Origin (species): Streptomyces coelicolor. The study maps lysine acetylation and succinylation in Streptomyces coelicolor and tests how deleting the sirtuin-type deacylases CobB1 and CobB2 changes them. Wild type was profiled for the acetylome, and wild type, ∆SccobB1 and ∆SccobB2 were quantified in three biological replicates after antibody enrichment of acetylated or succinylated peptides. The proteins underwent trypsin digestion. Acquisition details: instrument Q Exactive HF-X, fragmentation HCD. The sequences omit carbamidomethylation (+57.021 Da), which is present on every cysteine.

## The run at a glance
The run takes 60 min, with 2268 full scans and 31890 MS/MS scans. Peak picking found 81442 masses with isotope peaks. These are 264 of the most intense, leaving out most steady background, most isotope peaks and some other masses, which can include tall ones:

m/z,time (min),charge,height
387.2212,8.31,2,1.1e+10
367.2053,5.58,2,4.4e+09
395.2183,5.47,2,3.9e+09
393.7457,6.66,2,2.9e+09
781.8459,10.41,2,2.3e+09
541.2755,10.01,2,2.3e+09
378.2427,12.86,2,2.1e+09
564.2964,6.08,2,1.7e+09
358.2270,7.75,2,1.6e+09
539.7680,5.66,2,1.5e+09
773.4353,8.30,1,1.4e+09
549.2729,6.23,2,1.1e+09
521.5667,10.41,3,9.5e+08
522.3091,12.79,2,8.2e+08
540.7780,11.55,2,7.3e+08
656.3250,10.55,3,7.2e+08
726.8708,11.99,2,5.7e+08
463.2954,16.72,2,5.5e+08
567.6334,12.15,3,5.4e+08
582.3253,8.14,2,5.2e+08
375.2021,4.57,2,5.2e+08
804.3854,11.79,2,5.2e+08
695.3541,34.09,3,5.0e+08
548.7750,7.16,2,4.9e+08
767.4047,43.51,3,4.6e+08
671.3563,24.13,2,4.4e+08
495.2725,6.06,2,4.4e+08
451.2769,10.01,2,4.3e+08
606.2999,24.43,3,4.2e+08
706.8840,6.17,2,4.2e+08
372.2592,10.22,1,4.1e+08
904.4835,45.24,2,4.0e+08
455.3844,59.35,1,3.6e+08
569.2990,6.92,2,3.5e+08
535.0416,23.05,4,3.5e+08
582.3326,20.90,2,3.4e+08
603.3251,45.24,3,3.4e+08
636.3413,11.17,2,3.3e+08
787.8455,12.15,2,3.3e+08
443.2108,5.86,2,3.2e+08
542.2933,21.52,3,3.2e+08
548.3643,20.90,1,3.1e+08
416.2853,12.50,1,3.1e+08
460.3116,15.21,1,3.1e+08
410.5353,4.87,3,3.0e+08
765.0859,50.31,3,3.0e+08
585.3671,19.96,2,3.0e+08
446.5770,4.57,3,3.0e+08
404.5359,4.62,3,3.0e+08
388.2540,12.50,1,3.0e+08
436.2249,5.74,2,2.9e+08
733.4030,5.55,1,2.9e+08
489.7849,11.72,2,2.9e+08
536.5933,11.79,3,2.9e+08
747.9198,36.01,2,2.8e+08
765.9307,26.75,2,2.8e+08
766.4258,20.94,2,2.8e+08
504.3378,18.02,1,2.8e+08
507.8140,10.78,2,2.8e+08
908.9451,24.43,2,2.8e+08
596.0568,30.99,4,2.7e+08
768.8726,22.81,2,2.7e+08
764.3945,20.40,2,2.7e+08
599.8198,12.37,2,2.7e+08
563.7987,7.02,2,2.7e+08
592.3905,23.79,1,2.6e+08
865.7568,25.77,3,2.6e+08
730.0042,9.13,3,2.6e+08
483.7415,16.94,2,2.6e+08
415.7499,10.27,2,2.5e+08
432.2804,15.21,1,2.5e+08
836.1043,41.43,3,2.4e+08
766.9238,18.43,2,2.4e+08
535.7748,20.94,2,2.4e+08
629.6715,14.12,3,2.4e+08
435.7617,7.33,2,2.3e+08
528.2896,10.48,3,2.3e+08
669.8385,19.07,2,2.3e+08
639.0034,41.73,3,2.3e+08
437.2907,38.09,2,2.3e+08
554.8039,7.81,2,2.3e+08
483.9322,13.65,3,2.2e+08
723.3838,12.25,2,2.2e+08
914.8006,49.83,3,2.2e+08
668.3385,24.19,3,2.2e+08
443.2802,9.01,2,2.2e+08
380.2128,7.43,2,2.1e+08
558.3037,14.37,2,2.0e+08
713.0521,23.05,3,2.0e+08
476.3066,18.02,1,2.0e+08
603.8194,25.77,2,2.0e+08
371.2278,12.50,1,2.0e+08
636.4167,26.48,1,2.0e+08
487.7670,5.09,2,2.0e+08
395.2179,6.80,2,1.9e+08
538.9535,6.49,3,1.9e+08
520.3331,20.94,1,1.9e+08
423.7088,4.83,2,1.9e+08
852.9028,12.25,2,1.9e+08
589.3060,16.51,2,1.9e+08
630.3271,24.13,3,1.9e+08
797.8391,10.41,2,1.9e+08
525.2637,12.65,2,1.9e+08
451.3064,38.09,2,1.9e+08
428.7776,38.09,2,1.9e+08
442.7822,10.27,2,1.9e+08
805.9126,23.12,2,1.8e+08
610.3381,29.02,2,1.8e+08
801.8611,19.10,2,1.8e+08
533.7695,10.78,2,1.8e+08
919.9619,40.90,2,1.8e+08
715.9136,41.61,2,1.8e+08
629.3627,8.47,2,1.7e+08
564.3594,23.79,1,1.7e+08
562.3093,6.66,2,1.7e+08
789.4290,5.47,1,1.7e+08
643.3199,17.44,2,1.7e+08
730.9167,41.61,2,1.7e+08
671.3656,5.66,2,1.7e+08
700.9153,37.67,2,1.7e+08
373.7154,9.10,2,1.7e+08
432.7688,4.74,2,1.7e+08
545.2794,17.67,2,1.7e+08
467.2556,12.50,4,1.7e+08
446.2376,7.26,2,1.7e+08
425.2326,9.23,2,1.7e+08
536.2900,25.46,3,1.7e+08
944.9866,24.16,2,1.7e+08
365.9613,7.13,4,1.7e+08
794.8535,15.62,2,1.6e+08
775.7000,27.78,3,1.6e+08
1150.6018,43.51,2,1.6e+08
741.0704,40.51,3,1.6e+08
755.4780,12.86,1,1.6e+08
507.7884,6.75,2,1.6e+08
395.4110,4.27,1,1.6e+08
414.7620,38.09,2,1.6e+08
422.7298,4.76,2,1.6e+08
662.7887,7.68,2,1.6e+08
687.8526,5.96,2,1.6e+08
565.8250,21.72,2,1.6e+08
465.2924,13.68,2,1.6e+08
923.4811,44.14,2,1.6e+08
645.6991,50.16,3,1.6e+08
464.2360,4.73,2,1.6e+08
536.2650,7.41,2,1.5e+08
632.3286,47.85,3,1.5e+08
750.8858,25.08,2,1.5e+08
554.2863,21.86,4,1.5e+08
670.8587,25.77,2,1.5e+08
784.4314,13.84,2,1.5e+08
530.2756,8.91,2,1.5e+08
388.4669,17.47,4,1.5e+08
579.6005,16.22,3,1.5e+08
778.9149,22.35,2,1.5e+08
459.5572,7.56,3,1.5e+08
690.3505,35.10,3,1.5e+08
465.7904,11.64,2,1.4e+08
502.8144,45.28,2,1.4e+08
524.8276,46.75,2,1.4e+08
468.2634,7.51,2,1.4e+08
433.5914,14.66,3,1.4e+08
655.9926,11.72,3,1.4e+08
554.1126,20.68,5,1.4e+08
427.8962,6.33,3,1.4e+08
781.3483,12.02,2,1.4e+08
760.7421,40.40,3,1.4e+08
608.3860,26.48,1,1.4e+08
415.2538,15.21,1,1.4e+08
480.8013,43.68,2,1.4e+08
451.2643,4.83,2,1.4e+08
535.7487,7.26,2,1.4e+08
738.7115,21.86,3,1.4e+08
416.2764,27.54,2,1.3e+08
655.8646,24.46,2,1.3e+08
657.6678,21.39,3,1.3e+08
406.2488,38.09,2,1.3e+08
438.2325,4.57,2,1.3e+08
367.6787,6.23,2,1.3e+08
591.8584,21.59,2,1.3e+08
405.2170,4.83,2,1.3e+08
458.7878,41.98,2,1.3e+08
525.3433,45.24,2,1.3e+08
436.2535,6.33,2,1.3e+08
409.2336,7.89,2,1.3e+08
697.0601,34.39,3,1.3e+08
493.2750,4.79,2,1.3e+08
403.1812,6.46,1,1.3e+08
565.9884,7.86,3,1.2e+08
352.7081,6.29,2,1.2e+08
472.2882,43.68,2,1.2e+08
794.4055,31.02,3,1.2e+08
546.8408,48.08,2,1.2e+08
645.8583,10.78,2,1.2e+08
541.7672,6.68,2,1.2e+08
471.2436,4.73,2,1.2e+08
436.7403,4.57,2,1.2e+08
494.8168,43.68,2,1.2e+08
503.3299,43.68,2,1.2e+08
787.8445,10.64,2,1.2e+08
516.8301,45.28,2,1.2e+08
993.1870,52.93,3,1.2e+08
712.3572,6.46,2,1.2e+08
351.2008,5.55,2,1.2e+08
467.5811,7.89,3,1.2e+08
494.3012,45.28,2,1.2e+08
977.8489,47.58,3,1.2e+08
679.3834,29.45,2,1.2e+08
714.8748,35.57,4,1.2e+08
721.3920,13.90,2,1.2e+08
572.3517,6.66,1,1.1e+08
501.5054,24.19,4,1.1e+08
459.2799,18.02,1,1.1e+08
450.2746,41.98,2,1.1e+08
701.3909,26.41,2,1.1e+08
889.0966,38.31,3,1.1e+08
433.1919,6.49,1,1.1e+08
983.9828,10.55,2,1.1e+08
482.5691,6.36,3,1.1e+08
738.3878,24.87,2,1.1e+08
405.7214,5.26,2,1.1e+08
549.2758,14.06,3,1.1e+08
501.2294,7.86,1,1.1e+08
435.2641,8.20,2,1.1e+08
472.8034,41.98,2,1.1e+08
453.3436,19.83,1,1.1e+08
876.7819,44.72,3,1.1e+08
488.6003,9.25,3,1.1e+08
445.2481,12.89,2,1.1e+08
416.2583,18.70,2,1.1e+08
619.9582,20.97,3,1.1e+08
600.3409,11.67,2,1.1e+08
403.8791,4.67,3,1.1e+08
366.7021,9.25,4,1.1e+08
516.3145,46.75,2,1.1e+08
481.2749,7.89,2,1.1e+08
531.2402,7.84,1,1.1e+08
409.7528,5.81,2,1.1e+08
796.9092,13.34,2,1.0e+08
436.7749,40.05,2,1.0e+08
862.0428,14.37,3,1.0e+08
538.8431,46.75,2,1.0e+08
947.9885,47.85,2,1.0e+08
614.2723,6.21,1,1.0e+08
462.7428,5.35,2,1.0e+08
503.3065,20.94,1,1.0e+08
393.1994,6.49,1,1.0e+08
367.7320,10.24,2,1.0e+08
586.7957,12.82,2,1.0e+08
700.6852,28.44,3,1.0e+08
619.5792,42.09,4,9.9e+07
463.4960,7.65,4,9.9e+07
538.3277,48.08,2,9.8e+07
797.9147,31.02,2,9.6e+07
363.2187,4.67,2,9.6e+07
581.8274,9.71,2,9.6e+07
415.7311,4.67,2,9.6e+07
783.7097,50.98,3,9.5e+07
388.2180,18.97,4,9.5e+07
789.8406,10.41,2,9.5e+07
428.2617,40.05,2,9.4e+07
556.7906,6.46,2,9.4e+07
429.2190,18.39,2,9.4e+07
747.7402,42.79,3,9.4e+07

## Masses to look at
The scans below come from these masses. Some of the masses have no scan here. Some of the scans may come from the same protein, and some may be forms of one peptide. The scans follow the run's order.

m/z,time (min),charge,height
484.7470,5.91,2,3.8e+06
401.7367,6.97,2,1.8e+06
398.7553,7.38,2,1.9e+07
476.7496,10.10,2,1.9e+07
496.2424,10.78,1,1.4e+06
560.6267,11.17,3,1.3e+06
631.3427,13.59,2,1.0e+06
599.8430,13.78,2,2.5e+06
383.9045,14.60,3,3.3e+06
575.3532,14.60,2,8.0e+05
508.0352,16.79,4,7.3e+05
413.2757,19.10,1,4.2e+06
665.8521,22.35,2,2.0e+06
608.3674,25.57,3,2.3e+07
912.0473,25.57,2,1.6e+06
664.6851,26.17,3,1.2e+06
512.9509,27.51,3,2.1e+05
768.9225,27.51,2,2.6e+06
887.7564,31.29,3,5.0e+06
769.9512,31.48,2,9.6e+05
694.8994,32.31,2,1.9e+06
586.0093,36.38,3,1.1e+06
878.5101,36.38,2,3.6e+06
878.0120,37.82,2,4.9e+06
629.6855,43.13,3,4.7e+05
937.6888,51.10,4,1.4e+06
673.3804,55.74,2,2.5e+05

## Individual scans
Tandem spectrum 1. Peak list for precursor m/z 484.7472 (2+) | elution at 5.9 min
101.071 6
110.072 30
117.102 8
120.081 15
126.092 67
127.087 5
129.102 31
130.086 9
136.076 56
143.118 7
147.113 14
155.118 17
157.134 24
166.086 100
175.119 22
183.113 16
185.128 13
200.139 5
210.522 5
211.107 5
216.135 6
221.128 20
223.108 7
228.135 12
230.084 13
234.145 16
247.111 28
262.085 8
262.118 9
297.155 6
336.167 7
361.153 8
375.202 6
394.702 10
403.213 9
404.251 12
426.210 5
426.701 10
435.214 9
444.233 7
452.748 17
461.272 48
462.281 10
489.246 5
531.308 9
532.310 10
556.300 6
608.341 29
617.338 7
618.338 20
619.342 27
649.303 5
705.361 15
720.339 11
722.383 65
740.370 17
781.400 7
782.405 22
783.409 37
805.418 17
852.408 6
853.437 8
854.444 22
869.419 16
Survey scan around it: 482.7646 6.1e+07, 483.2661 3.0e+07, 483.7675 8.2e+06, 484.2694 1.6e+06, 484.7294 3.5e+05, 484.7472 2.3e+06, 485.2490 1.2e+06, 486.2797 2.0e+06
Ion assignments:
K(ac)-NH3 immonium: 126.092
y(6): 722.383
y(4): 461.272
y(1)-H2O: 129.102
y(5): 608.341
b(2): 247.111
precursor-CH4SO^2: 452.748
y(7)-CH4SO: 805.418
b(2)-CH4SO: 183.113
y(2): 234.145
y(7): 869.419
F immonium: 120.081
y(6)-NH3: 705.361
y(1): 147.113
y(3): 404.251
y(7)-NH3^2: 426.701
y(7)^2: 435.214
y(7)-CH4SO^2: 403.213
y(1)-NH3: 130.086
b(3): 361.153
K(ac) immonium: 143.118
b(3)-CH4SO: 297.155
y(2)-H2O: 216.135
internal-FGK(ac): 375.202
y(7)-H2O^2: 426.210
internal-NFGK(ac): 489.246
First choice: VM(ox)NFGK(ac)SK
Est. probability: 0.99

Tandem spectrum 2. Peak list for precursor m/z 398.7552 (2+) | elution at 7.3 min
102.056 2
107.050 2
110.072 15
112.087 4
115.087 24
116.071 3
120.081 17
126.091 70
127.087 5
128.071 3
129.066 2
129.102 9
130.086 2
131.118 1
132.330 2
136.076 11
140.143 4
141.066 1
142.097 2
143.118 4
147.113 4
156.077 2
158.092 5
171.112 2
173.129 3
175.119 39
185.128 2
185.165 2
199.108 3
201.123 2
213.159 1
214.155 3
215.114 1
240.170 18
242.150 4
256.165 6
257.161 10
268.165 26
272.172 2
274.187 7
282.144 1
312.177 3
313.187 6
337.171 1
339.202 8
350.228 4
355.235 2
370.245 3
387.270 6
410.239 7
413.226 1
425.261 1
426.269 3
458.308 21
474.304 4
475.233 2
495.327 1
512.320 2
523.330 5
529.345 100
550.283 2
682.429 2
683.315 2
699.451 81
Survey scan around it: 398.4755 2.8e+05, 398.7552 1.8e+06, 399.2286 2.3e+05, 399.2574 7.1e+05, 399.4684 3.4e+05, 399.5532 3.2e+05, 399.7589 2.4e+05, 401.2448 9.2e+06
Ion assignments:
y(5): 529.345
y(6): 699.451
K(ac)-NH3 immonium: 126.091
y(1): 175.119
b(2): 268.165
y(4): 458.308
a(2): 240.170
y(2)-NH3: 257.161
b(3): 339.202
b(4): 410.239
y(2): 274.187
internal-AAI: 256.165
y(3): 387.270
internal-K(ac)AA: 313.187
y(1)-NH3: 158.092
K(ac) immonium: 143.118
y(6)^2: 350.228
internal-K(ac)A: 242.150
R-NH3 immonium: 112.087
internal-K(ac)A-CO: 214.155
y(3)-NH3: 370.245
internal-K(ac)AAI: 426.269
internal-IV-CO: 185.165
y(5)-NH3: 512.320
internal-AAIV: 355.235
y(6)-NH3: 682.429
internal-AI: 185.128
internal-IV: 213.159
First choice: PK(ac)AAIVR
Est. probability: 0.99

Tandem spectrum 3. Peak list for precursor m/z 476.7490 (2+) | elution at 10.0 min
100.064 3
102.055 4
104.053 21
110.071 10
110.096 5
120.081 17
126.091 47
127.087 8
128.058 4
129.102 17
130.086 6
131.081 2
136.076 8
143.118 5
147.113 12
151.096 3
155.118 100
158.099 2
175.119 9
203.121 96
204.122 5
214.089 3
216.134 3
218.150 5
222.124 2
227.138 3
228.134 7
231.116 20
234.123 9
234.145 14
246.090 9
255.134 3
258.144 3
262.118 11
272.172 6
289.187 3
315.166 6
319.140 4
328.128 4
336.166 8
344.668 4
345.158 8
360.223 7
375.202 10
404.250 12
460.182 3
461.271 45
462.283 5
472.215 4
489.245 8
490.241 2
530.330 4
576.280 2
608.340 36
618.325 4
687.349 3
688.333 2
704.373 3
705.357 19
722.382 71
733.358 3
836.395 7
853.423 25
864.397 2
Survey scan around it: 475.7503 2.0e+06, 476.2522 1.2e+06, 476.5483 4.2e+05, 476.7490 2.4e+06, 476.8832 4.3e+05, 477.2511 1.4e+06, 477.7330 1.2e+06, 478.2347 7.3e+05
Against scan 1, this peptide measures about 16.00 Da lighter. The peaks in common include scan 1's y(1), y(2), y(3), y(4), y(5) and y(6). Shifted by that mass: that scan's b(2) to 231.116, b(3) to 345.158, y(7) to 853.423.
Ion assignments:
a(2): 203.121
y(6): 722.382
K(ac)-NH3 immonium: 126.091
y(4): 461.271
y(5): 608.340
y(7): 853.423
M immonium: 104.053
b(2): 231.116
y(6)-NH3: 705.357
F immonium: 120.081
y(1)-H2O: 129.102
y(2): 234.145
y(3): 404.250
y(1): 147.113
internal-NF: 262.118
internal-FGK(ac): 375.202
internal-MN: 246.090
internal-NF-CO: 234.123
b(3): 345.158
internal-NFGK(ac): 489.245
internal-GK(ac): 228.134
y(7)-NH3: 836.395
internal-GK(ac)S: 315.166
y(1)-NH3: 130.086
K(ac) immonium: 143.118
internal-NFG: 319.140
y(2)-H2O: 216.134
internal-K(ac)S: 258.144
y(6)-H2O: 704.373
First choice: VMNFGK(ac)SK
Est. probability: 0.99

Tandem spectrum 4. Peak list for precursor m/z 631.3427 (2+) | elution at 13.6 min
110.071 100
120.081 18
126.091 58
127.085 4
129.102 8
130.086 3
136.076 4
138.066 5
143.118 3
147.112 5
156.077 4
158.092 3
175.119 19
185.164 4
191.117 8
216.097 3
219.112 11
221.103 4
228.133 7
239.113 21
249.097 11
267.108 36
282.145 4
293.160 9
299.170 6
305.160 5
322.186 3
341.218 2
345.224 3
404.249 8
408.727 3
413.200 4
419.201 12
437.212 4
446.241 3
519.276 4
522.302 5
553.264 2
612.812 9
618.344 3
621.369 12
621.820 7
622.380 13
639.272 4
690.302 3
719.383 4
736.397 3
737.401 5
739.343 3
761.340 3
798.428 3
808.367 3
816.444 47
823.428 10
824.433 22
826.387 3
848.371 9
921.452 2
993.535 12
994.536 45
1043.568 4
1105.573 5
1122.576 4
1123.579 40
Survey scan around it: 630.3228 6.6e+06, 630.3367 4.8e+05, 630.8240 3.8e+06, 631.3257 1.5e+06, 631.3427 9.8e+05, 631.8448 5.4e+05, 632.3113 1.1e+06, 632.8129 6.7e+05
Ion assignments:
K(ac)-NH3 immonium: 126.091
y(8): 816.444
F immonium: 120.081
b(2): 219.112
a(2): 191.117
y(4): 404.249
y(1)-H2O: 129.102
y(1): 147.112
y(10): 1043.568
y(5): 519.276
b(4): 446.241
y(8)^2: 408.727
y(6): 618.344
K(ac) immonium: 143.118
y(1)-NH3: 130.086
y(8)-H2O: 798.428
First choice: FAGK(ac)PTVDTGVK
Est. probability: 0.99

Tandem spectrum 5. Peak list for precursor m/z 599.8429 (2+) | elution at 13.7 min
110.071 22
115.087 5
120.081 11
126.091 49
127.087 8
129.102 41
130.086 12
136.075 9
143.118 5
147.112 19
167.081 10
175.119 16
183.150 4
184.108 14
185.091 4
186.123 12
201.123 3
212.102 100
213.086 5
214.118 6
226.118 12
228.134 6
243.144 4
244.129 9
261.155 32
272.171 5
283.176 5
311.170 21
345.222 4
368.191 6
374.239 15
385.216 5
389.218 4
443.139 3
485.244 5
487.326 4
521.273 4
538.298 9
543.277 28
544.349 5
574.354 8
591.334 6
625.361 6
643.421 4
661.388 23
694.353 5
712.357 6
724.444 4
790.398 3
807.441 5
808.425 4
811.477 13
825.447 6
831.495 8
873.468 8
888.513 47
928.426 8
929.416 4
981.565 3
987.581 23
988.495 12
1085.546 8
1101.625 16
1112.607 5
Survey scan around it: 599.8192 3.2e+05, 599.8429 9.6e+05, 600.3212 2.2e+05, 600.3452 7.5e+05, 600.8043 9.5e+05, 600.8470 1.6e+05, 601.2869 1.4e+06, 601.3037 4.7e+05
Ion assignments:
b(2): 212.102
K(ac)-NH3 immonium: 126.091
y(8): 888.513
y(1)-H2O: 129.102
y(2): 261.155
y(9): 987.581
y(6): 661.388
b(3): 311.170
y(1): 147.112
y(10): 1101.625
y(3): 374.239
a(2): 184.108
internal-NV-CO: 186.123
y(1)-NH3: 130.086
y(2)-NH3: 244.129
b(5): 538.298
y(7): 831.495
y(5): 574.354
b(7): 712.357
internal-GK(ac): 228.134
b(8): 825.447
internal-NV: 214.118
b(4): 368.191
precursor-NH3^2: 591.334
a(3): 283.176
K(ac) immonium: 143.118
b(7)-H2O: 694.353
b(8)-H2O: 807.441
y(4): 487.326
b(5)-NH3: 521.273
y(2)-H2O: 243.144
b(8)-NH3: 808.425
internal-SL: 201.123
First choice: PNVGK(ac)SSLLNK
Est. probability: 0.99

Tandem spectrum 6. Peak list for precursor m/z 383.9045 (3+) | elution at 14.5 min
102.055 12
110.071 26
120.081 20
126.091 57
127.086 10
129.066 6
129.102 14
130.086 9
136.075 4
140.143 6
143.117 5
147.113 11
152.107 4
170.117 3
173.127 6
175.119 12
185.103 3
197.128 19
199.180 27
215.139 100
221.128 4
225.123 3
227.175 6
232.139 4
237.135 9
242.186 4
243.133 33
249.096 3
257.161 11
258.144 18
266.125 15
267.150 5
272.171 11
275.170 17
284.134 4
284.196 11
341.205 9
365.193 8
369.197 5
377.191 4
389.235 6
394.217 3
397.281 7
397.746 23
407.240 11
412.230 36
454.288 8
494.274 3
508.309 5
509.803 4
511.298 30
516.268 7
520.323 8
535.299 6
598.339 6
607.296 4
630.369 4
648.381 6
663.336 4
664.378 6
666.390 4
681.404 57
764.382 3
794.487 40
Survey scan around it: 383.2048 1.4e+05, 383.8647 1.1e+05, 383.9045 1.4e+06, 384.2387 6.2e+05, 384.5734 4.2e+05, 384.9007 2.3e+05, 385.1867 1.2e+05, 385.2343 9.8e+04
Ion assignments:
a(2): 215.139
y(5): 681.404
K(ac)-NH3 immonium: 126.091
y(6): 794.487
y(3): 412.230
b(2): 243.133
y(4): 511.298
internal-IL-CO: 199.180
H immonium: 110.071
y(6)^2: 397.746
y(2)-NH3: 258.144
y(2): 275.170
internal-HQ: 266.125
y(1)-H2O: 129.102
E immonium: 102.055
y(1): 147.113
internal-LK(ac): 284.196
y(2)-H2O: 257.161
internal-K(ac)VH: 407.240
y(1)-NH3: 130.086
internal-VH: 237.135
y(5)^2: 341.205
internal-LK(ac)VH: 520.323
y(7)^2: 454.288
internal-VHQ: 365.193
internal-ILK(ac): 397.281
internal-K(ac)VHQ: 535.299
internal-IL: 227.175
y(6)-NH3^2: 389.235
y(5)-NH3: 664.378
K(ac) immonium: 143.117
y(8)-H2O^2: 509.803
y(3)-H2O: 394.217
b(2)-H2O: 225.123
y(4)-NH3: 494.274
First choice: LEILK(ac)VHQK
Est. probability: 0.99

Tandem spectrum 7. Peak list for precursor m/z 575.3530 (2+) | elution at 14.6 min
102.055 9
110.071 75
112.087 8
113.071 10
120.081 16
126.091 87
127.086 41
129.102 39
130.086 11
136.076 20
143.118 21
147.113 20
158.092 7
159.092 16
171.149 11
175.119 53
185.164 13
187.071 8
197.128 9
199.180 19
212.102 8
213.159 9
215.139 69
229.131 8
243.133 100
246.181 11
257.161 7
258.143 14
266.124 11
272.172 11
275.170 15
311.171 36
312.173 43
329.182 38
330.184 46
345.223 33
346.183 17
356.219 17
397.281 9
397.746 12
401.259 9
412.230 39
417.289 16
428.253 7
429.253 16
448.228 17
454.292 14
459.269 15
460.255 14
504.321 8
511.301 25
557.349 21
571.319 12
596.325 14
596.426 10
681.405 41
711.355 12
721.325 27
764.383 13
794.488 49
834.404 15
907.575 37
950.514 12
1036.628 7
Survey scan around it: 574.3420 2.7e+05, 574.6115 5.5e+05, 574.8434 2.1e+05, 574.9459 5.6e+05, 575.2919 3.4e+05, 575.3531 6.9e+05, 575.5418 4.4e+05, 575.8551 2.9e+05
The same neutral mass as scan 6, at another charge and at about the same time. Recurring here: scan 6's y(1), y(2), y(3), y(4), y(5), y(6), y(6)^2 and y(7)^2.
Ion assignments:
b(2): 243.133
K(ac)-NH3 immonium: 126.091
H immonium: 110.071
a(2): 215.139
y(6): 794.488
y(5): 681.405
y(3): 412.230
y(1)-H2O: 129.102
y(7): 907.575
y(4): 511.301
K(ac) immonium: 143.118
y(1): 147.113
b(3): 356.219
y(2): 275.170
y(7)^2: 454.292
y(2)-NH3: 258.143
y(6)^2: 397.746
y(1)-NH3: 130.086
E immonium: 102.055
internal-ILK(ac): 397.281
y(8): 1036.628
y(2)-H2O: 257.161
First choice: LEILK(ac)VHQK
Est. probability: 0.99

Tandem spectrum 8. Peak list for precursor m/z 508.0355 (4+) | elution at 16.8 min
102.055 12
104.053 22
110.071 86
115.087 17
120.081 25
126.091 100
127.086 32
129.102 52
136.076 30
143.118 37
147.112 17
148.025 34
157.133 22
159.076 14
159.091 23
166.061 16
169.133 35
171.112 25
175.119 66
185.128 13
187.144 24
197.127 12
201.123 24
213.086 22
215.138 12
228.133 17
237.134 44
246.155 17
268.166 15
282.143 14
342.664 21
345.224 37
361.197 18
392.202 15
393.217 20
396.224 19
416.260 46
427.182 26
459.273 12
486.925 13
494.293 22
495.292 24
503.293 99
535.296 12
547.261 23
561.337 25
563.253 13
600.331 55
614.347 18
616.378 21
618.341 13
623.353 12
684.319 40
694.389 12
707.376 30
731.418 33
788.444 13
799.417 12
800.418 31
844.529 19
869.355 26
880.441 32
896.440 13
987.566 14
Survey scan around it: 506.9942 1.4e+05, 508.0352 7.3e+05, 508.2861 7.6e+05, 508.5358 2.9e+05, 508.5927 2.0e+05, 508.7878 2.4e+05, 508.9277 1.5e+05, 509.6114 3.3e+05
Ion assignments:
K(ac)-NH3 immonium: 126.091
y(5): 503.293
H immonium: 110.071
y(1): 175.119
b(11)^2: 600.331
y(4): 416.260
b(2): 237.134
y(3): 345.224
K(ac) immonium: 143.118
b(13)^2: 707.376
internal-PDVD: 427.182
b(9)^2: 494.293
y(6): 616.378
y(2): 246.155
internal-PVA: 268.166
b(9): 987.566
b(4): 535.296
First choice: VHQK(ac)GKPVAPDVDLSAVAR
Est. probability: 0.80
Competing matches: VHQKGK(ac)PVAPDVDLSAVAR (prob. 0.20)
Same sequence; the site is what is uncertain.

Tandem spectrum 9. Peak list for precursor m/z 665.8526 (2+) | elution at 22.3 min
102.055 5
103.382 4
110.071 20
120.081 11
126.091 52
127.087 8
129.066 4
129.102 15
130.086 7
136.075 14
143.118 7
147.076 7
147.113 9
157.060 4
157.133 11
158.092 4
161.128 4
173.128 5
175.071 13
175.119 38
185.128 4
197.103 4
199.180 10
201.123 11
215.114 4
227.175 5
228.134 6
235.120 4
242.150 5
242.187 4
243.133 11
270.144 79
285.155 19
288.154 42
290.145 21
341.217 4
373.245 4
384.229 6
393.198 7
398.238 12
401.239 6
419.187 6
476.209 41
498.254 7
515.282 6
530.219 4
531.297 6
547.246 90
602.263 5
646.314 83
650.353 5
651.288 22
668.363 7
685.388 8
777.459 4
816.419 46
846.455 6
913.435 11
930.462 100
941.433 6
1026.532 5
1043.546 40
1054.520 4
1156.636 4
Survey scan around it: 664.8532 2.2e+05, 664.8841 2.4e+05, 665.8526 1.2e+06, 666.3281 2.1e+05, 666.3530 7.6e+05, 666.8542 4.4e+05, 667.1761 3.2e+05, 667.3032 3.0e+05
Ion assignments:
y(8): 930.462
y(5): 547.246
y(6): 646.314
b(3)-H2O: 270.144
K(ac)-NH3 immonium: 126.091
y(7): 816.419
b(3): 288.154
y(4): 476.209
y(9): 1043.546
y(1): 175.119
y(2): 290.145
internal-NK(ac): 285.155
b(2): 175.071
internal-LNK(ac): 398.238
y(8)-NH3: 913.435
internal-SL: 201.123
internal-LL-CO: 199.180
b(6): 685.388
b(5)-NH3: 498.254
K(ac) immonium: 143.118
a(2): 147.076
b(6)-NH3: 668.363
b(4): 401.239
internal-LN: 228.134
b(5): 515.282
y(3): 419.187
E immonium: 102.055
internal-SL-CO: 173.128
internal-LL: 227.175
y(10): 1156.636
internal-LLN: 341.217
y(5)-NH3: 530.219
b(2)-H2O: 157.060
y(1)-NH3: 158.092
a(4): 373.245
internal-AG: 129.066
First choice: SSLLNK(ac)VAGEDR
Est. probability: 0.99

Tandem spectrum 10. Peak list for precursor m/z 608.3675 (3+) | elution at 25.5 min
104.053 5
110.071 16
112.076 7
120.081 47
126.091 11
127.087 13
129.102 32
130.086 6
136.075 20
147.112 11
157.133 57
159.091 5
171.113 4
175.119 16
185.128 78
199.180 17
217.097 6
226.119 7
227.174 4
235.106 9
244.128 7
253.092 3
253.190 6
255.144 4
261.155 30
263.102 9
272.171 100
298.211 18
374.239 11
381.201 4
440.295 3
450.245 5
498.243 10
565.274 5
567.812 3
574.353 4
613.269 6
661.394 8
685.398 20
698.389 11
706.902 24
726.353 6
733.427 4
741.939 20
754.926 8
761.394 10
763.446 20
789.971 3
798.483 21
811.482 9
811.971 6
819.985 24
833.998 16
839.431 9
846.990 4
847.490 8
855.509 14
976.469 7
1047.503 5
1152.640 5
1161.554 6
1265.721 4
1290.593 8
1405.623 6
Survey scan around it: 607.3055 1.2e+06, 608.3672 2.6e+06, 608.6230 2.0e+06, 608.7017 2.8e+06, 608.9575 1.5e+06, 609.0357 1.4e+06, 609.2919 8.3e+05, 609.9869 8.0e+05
Ion assignments: none
First choice: unassigned

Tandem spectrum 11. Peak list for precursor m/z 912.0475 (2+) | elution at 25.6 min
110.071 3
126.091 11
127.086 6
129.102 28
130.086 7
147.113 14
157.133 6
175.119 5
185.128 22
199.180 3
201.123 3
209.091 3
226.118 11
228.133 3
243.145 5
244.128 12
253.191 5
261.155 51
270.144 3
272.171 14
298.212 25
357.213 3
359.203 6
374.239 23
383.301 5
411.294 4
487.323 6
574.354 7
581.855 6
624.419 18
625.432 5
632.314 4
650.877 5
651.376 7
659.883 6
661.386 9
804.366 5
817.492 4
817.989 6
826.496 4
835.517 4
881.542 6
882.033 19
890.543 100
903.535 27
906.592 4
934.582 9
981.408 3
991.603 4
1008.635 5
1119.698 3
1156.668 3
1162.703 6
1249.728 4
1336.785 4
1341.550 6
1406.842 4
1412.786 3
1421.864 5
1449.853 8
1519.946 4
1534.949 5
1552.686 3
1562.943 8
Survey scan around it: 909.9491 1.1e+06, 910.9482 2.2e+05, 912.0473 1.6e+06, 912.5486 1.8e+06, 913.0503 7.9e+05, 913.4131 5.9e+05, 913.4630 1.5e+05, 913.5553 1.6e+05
Relative to scan 5, this peptide measures about 624.41 Da heavier. Recurring here: that scan's y(1), y(2), y(3), y(4), y(5) and y(6). Shifted by that mass: that scan's b(5) to 1162.703 (b(11) here), b(8) to 1449.853 (b(14) here).
Ion assignments:
y(2): 261.155
y(1)-H2O: 129.102
precursor-NH3^2: 903.535
b(3): 298.212
y(3): 374.239
b(2): 185.128
b(6): 624.419
y(1): 147.113
y(2)-NH3: 244.128
y(6): 661.386
b(9): 934.582
b(15): 1562.943
b(14): 1449.853
y(5): 574.354
y(1)-NH3: 130.086
b(11): 1162.703
a(2): 157.133
y(4): 487.323
b(13)-H2O^2: 659.883
b(11)^2: 581.855
a(15): 1534.949
y(2)-H2O: 243.145
a(14): 1421.864
a(4): 383.301
b(8): 835.517
b(4): 411.294
a(9): 906.592
b(12): 1249.728
b(10): 991.603
internal-LN: 228.133
y(3)-NH3: 357.213
internal-SL: 201.123
y(13): 1412.786
First choice: IALIGRPNVGK(carb)SSLLNK
Est. probability: 0.90

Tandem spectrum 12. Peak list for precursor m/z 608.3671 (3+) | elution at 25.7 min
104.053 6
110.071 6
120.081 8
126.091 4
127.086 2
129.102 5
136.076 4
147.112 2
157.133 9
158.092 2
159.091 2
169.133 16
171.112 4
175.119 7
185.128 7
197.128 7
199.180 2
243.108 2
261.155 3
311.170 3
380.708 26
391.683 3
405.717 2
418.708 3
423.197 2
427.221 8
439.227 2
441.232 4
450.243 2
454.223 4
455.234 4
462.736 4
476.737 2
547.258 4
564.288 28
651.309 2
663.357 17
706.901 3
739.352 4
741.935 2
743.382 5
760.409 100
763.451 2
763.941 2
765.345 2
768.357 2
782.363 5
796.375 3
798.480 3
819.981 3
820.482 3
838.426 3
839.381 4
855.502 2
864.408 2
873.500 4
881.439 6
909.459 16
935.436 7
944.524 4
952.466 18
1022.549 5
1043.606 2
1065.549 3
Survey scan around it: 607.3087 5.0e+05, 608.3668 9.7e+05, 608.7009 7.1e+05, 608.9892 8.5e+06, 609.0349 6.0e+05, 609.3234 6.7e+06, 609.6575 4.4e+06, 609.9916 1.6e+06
Ion assignments:
a(2): 157.133
b(2): 185.128
y(1)-H2O: 129.102
y(2): 261.155
y(15)^2 13C: 820.482
y(13)^2: 706.901
y(15)^2: 819.981
y(1): 147.112
y(16)^2: 855.502
First choice: IALIGRPNVGK(carb)SSLLNK
Est. probability: 0.35
Competing matches: another sequence or form (prob. 0.65)

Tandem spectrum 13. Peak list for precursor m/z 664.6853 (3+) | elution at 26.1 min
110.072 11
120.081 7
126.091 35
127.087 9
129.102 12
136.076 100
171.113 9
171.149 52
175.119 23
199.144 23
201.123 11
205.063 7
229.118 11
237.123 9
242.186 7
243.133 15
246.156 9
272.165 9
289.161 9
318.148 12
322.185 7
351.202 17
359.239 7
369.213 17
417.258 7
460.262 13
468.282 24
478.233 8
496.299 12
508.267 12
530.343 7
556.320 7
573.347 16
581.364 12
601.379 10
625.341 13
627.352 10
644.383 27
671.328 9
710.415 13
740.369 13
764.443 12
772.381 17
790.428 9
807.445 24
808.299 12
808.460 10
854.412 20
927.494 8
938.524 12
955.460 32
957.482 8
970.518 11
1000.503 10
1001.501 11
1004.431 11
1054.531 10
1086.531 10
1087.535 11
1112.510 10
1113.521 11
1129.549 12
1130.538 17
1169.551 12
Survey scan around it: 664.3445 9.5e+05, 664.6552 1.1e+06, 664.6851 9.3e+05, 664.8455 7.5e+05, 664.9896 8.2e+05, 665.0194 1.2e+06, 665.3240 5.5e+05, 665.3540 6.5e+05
Ion assignments:
K(ac)-NH3 immonium: 126.091
y(8): 955.460
b(4): 468.282
y(1): 175.119
y(7): 854.412
b(3)-H2O: 351.202
b(3): 369.213
b(6): 710.415
y(6): 740.369
y(5): 625.341
b(5): 581.364
b(8): 938.524
y(10): 1169.551
y(4): 496.299
H immonium: 110.072
y(9): 1054.531
a(2): 171.113
y(2): 246.156
y(8)^2: 478.233
internal-HLA: 322.185
y(3): 359.239
First choice: PTK(ac)VIELDVTNDEHLAR
Est. probability: 0.99

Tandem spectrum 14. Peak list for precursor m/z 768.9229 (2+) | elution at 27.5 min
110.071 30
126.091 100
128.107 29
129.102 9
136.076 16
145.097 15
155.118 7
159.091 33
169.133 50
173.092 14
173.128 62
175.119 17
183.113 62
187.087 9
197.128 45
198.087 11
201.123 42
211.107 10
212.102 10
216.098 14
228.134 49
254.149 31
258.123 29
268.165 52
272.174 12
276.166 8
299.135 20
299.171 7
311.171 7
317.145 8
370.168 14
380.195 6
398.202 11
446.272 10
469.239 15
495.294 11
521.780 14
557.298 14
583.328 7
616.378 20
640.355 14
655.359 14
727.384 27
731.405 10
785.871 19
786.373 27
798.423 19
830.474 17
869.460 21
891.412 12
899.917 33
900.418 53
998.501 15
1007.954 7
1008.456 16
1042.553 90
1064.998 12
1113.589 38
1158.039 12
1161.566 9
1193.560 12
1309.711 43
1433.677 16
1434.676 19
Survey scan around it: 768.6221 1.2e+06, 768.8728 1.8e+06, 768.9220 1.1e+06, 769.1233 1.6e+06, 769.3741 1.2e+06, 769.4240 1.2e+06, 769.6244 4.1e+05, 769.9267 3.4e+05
Ion assignments:
K(ac)-NH3 immonium: 126.091
y(10): 1042.553
internal-PVA: 268.165
b(2): 228.134
y(13): 1309.711
y(11): 1113.589
y(6): 616.378
y(8): 830.474
y(1): 175.119
y(13)^2: 655.359
y(10)^2: 521.780
y(11)^2: 557.298
b(5): 495.294
y(7): 731.405
b(2)-NH3: 211.107
First choice: GK(ac)PVAPDVDLSAVAR
Est. probability: 0.99

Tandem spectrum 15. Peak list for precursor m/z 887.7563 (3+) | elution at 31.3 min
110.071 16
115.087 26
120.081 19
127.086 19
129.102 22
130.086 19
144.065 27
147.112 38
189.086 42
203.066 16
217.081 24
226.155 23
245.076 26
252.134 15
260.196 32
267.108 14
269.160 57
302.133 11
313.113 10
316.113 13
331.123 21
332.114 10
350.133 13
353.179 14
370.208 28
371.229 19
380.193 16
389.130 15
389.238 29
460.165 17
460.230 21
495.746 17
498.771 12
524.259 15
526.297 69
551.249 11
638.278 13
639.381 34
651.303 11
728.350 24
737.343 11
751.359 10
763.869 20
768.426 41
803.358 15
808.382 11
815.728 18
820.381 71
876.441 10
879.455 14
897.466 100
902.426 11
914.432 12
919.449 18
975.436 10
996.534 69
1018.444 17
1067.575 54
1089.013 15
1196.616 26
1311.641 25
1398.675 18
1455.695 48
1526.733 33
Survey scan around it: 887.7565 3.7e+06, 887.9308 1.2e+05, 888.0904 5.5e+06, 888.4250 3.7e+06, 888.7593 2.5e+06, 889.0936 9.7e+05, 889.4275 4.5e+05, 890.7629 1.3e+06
Ion assignments:
y(7): 897.466
y(8): 996.534
y(4): 526.297
internal-PK(carb): 269.160
y(9): 1067.575
y(13): 1455.695
a(2): 189.086
y(6): 768.426
y(1): 147.112
y(5): 639.381
y(14): 1526.733
y(2): 260.196
y(3): 389.238
internal-TPK(carb): 370.208
y(10): 1196.616
internal-DE: 245.076
y(11): 1311.641
b(2): 217.081
y(13)^2: 728.350
y(1)-H2O: 129.102
internal-AGSD: 331.123
y(14)^2: 763.869
y(1)-NH3: 130.086
F immonium: 120.081
y(3)-H2O: 371.229
y(22)^3: 815.728
y(12): 1398.675
b(9)-H2O: 1018.444
internal-SD: 203.066
internal-ELH: 380.193
H immonium: 110.071
internal-GSDE: 389.130
y(20)^2: 1089.013
y(7)-H2O: 879.455
internal-HE: 267.108
internal-FSD: 350.133
internal-DEA: 316.113
y(17)^2: 914.432
y(8)^2: 498.771
internal-SDV: 302.133
First choice: DTPK(carb)TTFSDVAGSDEAVEELHEIK
Est. probability: 0.90

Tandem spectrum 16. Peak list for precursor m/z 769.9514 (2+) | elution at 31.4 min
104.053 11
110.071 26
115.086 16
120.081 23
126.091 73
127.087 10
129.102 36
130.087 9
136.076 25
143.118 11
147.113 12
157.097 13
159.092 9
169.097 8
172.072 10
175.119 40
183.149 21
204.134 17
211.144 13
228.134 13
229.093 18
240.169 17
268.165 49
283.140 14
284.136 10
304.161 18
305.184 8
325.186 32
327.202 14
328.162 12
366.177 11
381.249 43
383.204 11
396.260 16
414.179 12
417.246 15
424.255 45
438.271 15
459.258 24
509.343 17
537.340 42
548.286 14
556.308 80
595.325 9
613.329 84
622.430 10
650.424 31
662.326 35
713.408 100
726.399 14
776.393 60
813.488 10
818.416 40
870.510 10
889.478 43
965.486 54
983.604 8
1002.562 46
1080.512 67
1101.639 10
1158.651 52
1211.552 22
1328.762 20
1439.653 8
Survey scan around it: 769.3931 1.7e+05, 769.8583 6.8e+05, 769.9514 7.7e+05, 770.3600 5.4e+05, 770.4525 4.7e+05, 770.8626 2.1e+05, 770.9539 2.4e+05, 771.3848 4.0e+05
Ion assignments:
y(14)^2: 713.408
y(7): 613.329
y(6): 556.308
K(ac)-NH3 immonium: 126.091
y(8): 776.393
y(12): 1158.651
internal-PK(ac): 268.165
y(10): 1002.562
internal-PK(ac)GV: 424.255
b(3): 381.249
y(9): 889.478
b(5): 537.340
y(1)-H2O: 129.102
internal-PK(ac)G: 325.186
b(6): 650.424
Y immonium: 136.076
y(5): 459.258
a(2): 183.149
y(13): 1328.762
a(5): 509.343
internal-PK(ac)-CO: 240.169
y(2): 204.134
b(4): 438.271
internal-K(ac)GV: 327.202
internal-GV: 157.097
internal-K(ac)G: 228.134
b(2): 211.144
y(1): 147.113
K(ac) immonium: 143.118
a(6): 622.430
y(11): 1101.639
y(7)-H2O: 595.325
y(1)-NH3: 130.087
y(3): 305.184
First choice: IPK(ac)GVLLYGPPGTGK
Est. probability: 0.99

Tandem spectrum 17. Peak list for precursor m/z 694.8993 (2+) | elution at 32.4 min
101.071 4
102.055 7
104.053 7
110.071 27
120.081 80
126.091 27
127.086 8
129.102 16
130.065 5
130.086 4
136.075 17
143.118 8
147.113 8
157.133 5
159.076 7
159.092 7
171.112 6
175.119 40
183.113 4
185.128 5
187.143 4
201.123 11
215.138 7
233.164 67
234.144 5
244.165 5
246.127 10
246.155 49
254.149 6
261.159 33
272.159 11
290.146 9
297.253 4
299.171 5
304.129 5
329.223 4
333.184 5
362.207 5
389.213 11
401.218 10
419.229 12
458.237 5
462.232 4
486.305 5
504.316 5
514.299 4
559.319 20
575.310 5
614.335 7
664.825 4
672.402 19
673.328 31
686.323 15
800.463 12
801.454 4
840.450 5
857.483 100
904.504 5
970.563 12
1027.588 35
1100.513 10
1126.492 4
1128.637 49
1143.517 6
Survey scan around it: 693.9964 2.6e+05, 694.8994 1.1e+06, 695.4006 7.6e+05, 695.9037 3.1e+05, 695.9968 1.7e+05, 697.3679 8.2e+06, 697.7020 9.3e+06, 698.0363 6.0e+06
Ion assignments:
y(7): 857.483
F immonium: 120.081
a(2): 233.164
y(10): 1128.637
y(1): 175.119
y(9): 1027.588
b(2): 261.159
K(ac)-NH3 immonium: 126.091
y(4): 559.319
y(5): 672.402
y(6): 800.463
y(8): 970.563
b(4): 419.229
y(3): 389.213
internal-LTG: 272.159
b(4)-H2O: 401.218
y(2): 290.146
K(ac) immonium: 143.118
internal-TG: 159.076
internal-LT: 215.138
internal-LTG-H2O: 254.149
internal-GI: 171.112
b(3): 362.207
y(7)-NH3: 840.450
internal-IGQ: 299.171
internal-LT-CO: 187.143
y(9)^2: 514.299
Q immonium: 101.071
First choice: FLTGIGQLK(ac)VDR
Est. probability: 0.99

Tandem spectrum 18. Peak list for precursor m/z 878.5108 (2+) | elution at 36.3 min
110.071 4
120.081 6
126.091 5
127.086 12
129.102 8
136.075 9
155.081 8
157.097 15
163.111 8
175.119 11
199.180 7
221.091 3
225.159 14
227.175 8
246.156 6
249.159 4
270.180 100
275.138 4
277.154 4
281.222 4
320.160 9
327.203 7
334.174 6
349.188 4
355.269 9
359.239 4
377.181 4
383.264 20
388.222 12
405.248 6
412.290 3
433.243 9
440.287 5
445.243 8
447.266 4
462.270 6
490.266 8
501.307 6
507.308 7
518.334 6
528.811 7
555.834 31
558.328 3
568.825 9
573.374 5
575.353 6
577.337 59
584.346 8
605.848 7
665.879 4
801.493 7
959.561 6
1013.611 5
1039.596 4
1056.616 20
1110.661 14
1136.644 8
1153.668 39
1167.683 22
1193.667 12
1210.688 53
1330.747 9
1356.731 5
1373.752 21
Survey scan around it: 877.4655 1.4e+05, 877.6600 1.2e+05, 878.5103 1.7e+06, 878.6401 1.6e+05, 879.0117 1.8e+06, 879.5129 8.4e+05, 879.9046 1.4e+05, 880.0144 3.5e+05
Ion assignments:
b(3): 270.180
y(11)^2: 577.337
y(12): 1210.688
y(11): 1153.668
y(13): 1373.752
y(10): 1056.616
b(4): 383.264
b(2): 157.097
internal-GP-CO: 127.086
y(12)-NH3: 1193.667
y(1): 175.119
Y immonium: 136.075
a(4): 355.269
y(11)-NH3^2: 568.825
a(2): 129.102
internal-GP: 155.081
y(11)-NH3: 1136.644
internal-LL: 227.175
internal-LL-CO: 199.180
y(12)^2: 605.848
y(7): 801.493
y(10)^2: 528.811
y(2): 246.156
internal-LYG: 334.174
y(9): 959.561
y(13)-NH3: 1356.731
y(5): 573.374
internal-LY: 277.154
y(3): 359.239
internal-LY-CO: 249.159
y(10)-NH3: 1039.596
internal-YG: 221.091
First choice: GVLLYGPPGTGK(carb)TLLAR
Est. probability: 0.90

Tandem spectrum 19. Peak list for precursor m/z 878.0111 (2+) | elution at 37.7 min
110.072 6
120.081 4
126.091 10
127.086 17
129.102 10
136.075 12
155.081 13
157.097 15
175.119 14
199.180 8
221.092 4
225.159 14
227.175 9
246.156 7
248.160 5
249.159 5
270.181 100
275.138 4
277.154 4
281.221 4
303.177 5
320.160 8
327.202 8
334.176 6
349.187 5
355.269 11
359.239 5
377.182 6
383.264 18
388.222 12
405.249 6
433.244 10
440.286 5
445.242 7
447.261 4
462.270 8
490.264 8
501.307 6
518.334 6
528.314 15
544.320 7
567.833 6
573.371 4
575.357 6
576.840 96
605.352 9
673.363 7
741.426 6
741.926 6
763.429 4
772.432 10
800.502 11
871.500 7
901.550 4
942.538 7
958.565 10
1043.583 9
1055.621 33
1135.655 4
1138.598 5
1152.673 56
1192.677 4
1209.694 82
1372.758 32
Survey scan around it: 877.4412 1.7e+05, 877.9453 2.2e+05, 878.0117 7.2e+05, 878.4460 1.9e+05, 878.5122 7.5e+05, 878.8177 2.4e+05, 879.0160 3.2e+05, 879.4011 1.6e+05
Against scan 18, the neutral mass is about 1.00 Da lighter. The peaks in common include scan 18's b(2), b(3), b(4), y(1), y(2), y(3) and y(5). Shifted by that mass, divided by the ion's charge: scan 18's y(7) to 800.502, y(9) to 958.565, y(10) to 1055.621, y(10)^2 to 528.314, y(11) to 1152.673.
Ion assignments:
b(3): 270.181
y(11)^2: 576.840
y(12): 1209.694
y(11): 1152.673
y(10): 1055.621
y(13): 1372.758
b(4): 383.264
internal-GP-CO: 127.086
y(10)^2: 528.314
b(2): 157.097
y(1): 175.119
internal-GP: 155.081
Y immonium: 136.075
a(4): 355.269
y(7): 800.502
a(2): 129.102
K(ac)-NH3 immonium: 126.091
y(9): 958.565
y(12)^2: 605.352
internal-LL: 227.175
internal-LL-CO: 199.180
y(2): 246.156
internal-LYG: 334.176
y(11)-H2O^2: 567.833
internal-LY-CO: 249.159
y(3): 359.239
y(5): 573.371
internal-LLYG: 447.261
y(8): 901.550
y(11)-NH3: 1135.655
internal-YG: 221.092
internal-LY: 277.154
y(12)-NH3: 1192.677
First choice: GVLLYGPPGTGK(ac)TLLAR
Est. probability: 0.99

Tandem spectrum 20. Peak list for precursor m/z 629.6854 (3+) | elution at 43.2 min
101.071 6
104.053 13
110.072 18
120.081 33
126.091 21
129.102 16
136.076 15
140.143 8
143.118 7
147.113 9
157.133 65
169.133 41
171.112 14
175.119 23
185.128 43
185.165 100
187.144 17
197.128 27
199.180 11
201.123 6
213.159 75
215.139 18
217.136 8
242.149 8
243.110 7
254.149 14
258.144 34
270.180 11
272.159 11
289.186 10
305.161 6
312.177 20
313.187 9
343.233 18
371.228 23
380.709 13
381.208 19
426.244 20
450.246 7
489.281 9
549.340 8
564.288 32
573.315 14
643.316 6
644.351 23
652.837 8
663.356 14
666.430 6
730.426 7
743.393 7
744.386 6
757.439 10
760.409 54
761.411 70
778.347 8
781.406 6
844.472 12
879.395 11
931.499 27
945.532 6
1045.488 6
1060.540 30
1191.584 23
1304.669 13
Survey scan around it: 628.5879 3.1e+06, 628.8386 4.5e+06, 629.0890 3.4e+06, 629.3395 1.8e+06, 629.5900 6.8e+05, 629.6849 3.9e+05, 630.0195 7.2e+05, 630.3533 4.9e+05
Ion assignments:
a(2): 185.165
b(2): 213.159
internal-TGV: 258.144
F immonium: 120.081
y(10): 1060.540
y(9): 931.499
y(6): 644.351
internal-ITGV: 371.228
y(11): 1191.584
y(4): 426.244
H immonium: 110.072
y(1)-H2O: 129.102
y(5): 573.315
M immonium: 104.053
y(12): 1304.669
y(8): 844.472
internal-GVL: 270.180
y(3)-NH3: 272.159
y(7): 757.439
y(3): 289.186
y(1): 147.113
y(12)^2: 652.837
y(15)^2: 781.406
y(2)-NH3: 201.123
First choice: VLITGVLMESSIAFHAAK
Est. probability: 0.99

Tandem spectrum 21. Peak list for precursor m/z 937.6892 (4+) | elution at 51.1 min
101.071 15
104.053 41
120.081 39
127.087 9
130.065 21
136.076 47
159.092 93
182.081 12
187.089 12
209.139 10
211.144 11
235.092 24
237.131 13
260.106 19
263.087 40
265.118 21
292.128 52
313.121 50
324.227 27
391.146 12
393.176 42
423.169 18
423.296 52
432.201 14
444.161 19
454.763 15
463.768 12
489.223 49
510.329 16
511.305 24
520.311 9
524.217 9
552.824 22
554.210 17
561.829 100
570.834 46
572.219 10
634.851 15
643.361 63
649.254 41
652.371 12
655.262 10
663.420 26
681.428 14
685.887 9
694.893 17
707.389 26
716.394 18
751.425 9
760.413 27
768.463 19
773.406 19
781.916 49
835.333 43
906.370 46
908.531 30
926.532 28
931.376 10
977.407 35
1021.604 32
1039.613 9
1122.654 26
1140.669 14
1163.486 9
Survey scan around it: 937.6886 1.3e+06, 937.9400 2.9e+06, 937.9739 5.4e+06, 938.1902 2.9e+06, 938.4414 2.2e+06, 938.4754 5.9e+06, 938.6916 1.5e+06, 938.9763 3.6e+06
Ion assignments:
W immonium: 159.092
y(4): 489.223
y(7): 906.370
y(6): 835.333
y(5): 649.254
F immonium: 120.081
y(8): 977.407
Q immonium: 101.071
y(3): 432.201
b(8): 931.376
b(6): 655.262
a(2): 209.139
y(9): 1163.486
First choice: HVTDDSFEQDVLK(ac)NDKPVLVDFWAAWCGPCR picked at isotope +1
Est. probability: 0.50
Competing matches: HVTDDSFEQDVLKNDK(ac)PVLVDFWAAWCGPCR picked at isotope +1 (prob. 0.35); another sequence or form (prob. 0.15)
Same sequence; the site is what is uncertain.

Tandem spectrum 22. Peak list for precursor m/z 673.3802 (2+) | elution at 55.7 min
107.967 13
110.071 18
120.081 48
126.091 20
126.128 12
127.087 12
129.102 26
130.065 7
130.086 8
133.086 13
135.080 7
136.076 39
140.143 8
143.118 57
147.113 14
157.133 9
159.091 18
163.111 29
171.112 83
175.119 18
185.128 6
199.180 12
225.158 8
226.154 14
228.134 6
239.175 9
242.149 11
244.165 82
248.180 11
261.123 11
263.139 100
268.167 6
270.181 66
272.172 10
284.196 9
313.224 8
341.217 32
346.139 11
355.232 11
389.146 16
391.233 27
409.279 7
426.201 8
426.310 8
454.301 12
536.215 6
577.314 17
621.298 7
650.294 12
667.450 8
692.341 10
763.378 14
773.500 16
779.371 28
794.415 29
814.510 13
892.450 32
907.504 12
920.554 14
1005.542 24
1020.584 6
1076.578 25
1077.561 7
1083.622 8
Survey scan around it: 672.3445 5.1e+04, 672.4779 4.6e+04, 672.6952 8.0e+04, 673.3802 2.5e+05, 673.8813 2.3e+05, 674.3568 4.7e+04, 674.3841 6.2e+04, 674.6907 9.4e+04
Ion assignments:
b(2): 171.112
y(2): 244.165
b(3): 270.181
a(2): 143.118
F immonium: 120.081
y(7): 892.450
b(4): 341.217
y(6): 779.371
y(3): 391.233
y(1)-H2O: 129.102
y(9): 1076.578
y(8): 1005.542
W immonium: 159.091
y(4): 577.314
internal-SDW: 389.146
y(2)-H2O: 226.154
y(1): 147.113
b(5): 454.301
y(5): 692.341
internal-AL-CO: 157.133
internal-IVA: 284.196
a(5): 426.310
y(1)-NH3: 130.086
a(4): 313.224
internal-AL: 185.128
internal-SDWF: 536.215
First choice: GIVALLSDWFPK
Est. probability: 0.99

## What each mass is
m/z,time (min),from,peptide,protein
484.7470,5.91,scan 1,VM(ox)NFGK(ac)SK,ftsH
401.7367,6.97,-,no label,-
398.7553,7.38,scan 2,PK(ac)AAIVR,trxA
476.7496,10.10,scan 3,VMNFGK(ac)SK,ftsH
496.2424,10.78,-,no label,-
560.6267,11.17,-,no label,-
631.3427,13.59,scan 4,FAGK(ac)PTVDTGVK,Fructose-specific permease (Q9KYU9)
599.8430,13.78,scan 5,PNVGK(ac)SSLLNK,der
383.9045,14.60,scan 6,LEILK(ac)VHQK,ftsH
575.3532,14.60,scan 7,LEILK(ac)VHQK,ftsH
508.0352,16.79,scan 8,VHQK(ac)GKPVAPDVDLSAVAR (site uncertain),ftsH
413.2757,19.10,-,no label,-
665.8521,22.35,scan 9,SSLLNK(ac)VAGEDR,der
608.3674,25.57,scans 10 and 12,IALIGRPNVGK(carb)SSLLNK (only a guess),"der, if the peptide is right"
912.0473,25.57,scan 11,IALIGRPNVGK(carb)SSLLNK,der
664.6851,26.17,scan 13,PTK(ac)VIELDVTNDEHLAR,inhA
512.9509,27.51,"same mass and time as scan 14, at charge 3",GK(ac)PVAPDVDLSAVAR,ftsH
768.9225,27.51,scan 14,GK(ac)PVAPDVDLSAVAR,ftsH
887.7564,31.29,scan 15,DTPK(carb)TTFSDVAGSDEAVEELHEIK,ftsH
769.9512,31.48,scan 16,IPK(ac)GVLLYGPPGTGK,ftsH
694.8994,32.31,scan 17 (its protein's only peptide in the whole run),FLTGIGQLK(ac)VDR,Transferase (Q9EWW7) (rests on one peptide)
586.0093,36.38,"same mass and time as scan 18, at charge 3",GVLLYGPPGTGK(carb)TLLAR,ftsH
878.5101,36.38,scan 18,GVLLYGPPGTGK(carb)TLLAR,ftsH
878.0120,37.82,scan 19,GVLLYGPPGTGK(ac)TLLAR,ftsH
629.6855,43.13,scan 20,VLITGVLMESSIAFHAAK,inhA
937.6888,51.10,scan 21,HVTDDSFEQDVLK(ac)NDKPVLVDFWAAWCGPCR picked at isotope +1 (site uncertain),trxA
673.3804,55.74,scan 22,GIVALLSDWFPK,inhA

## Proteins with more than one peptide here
- Scans 1, 3, 6, 7, 8, 14, 15, 16, 18 and 19: 7 peptides of ATP-dependent zinc metalloprotease FtsH (ftsH, Q9X8I4). These scans cover residues 139-146, 153-176, 192-211 and 336-359 of its 668 residues.
- Scans 2 and 21: 2 peptides of Thioredoxin 1 (trxA, P52230). These scans cover residues 7-37 and 96-102 of its 110 residues.
- Scans 5, 9 and 11: 3 peptides of GTPase Der (der, Q9EWW8). These scans cover residues 204-226 of its 465 residues. Scan 12 may belong here too.
- Scans 13, 20 and 22: 3 peptides of Enoyl-[acyl-carrier-protein] reductase [NADH] (inhA, Q9S275). These scans cover residues 10-27, 57-73 and 227-238 of its 255 residues.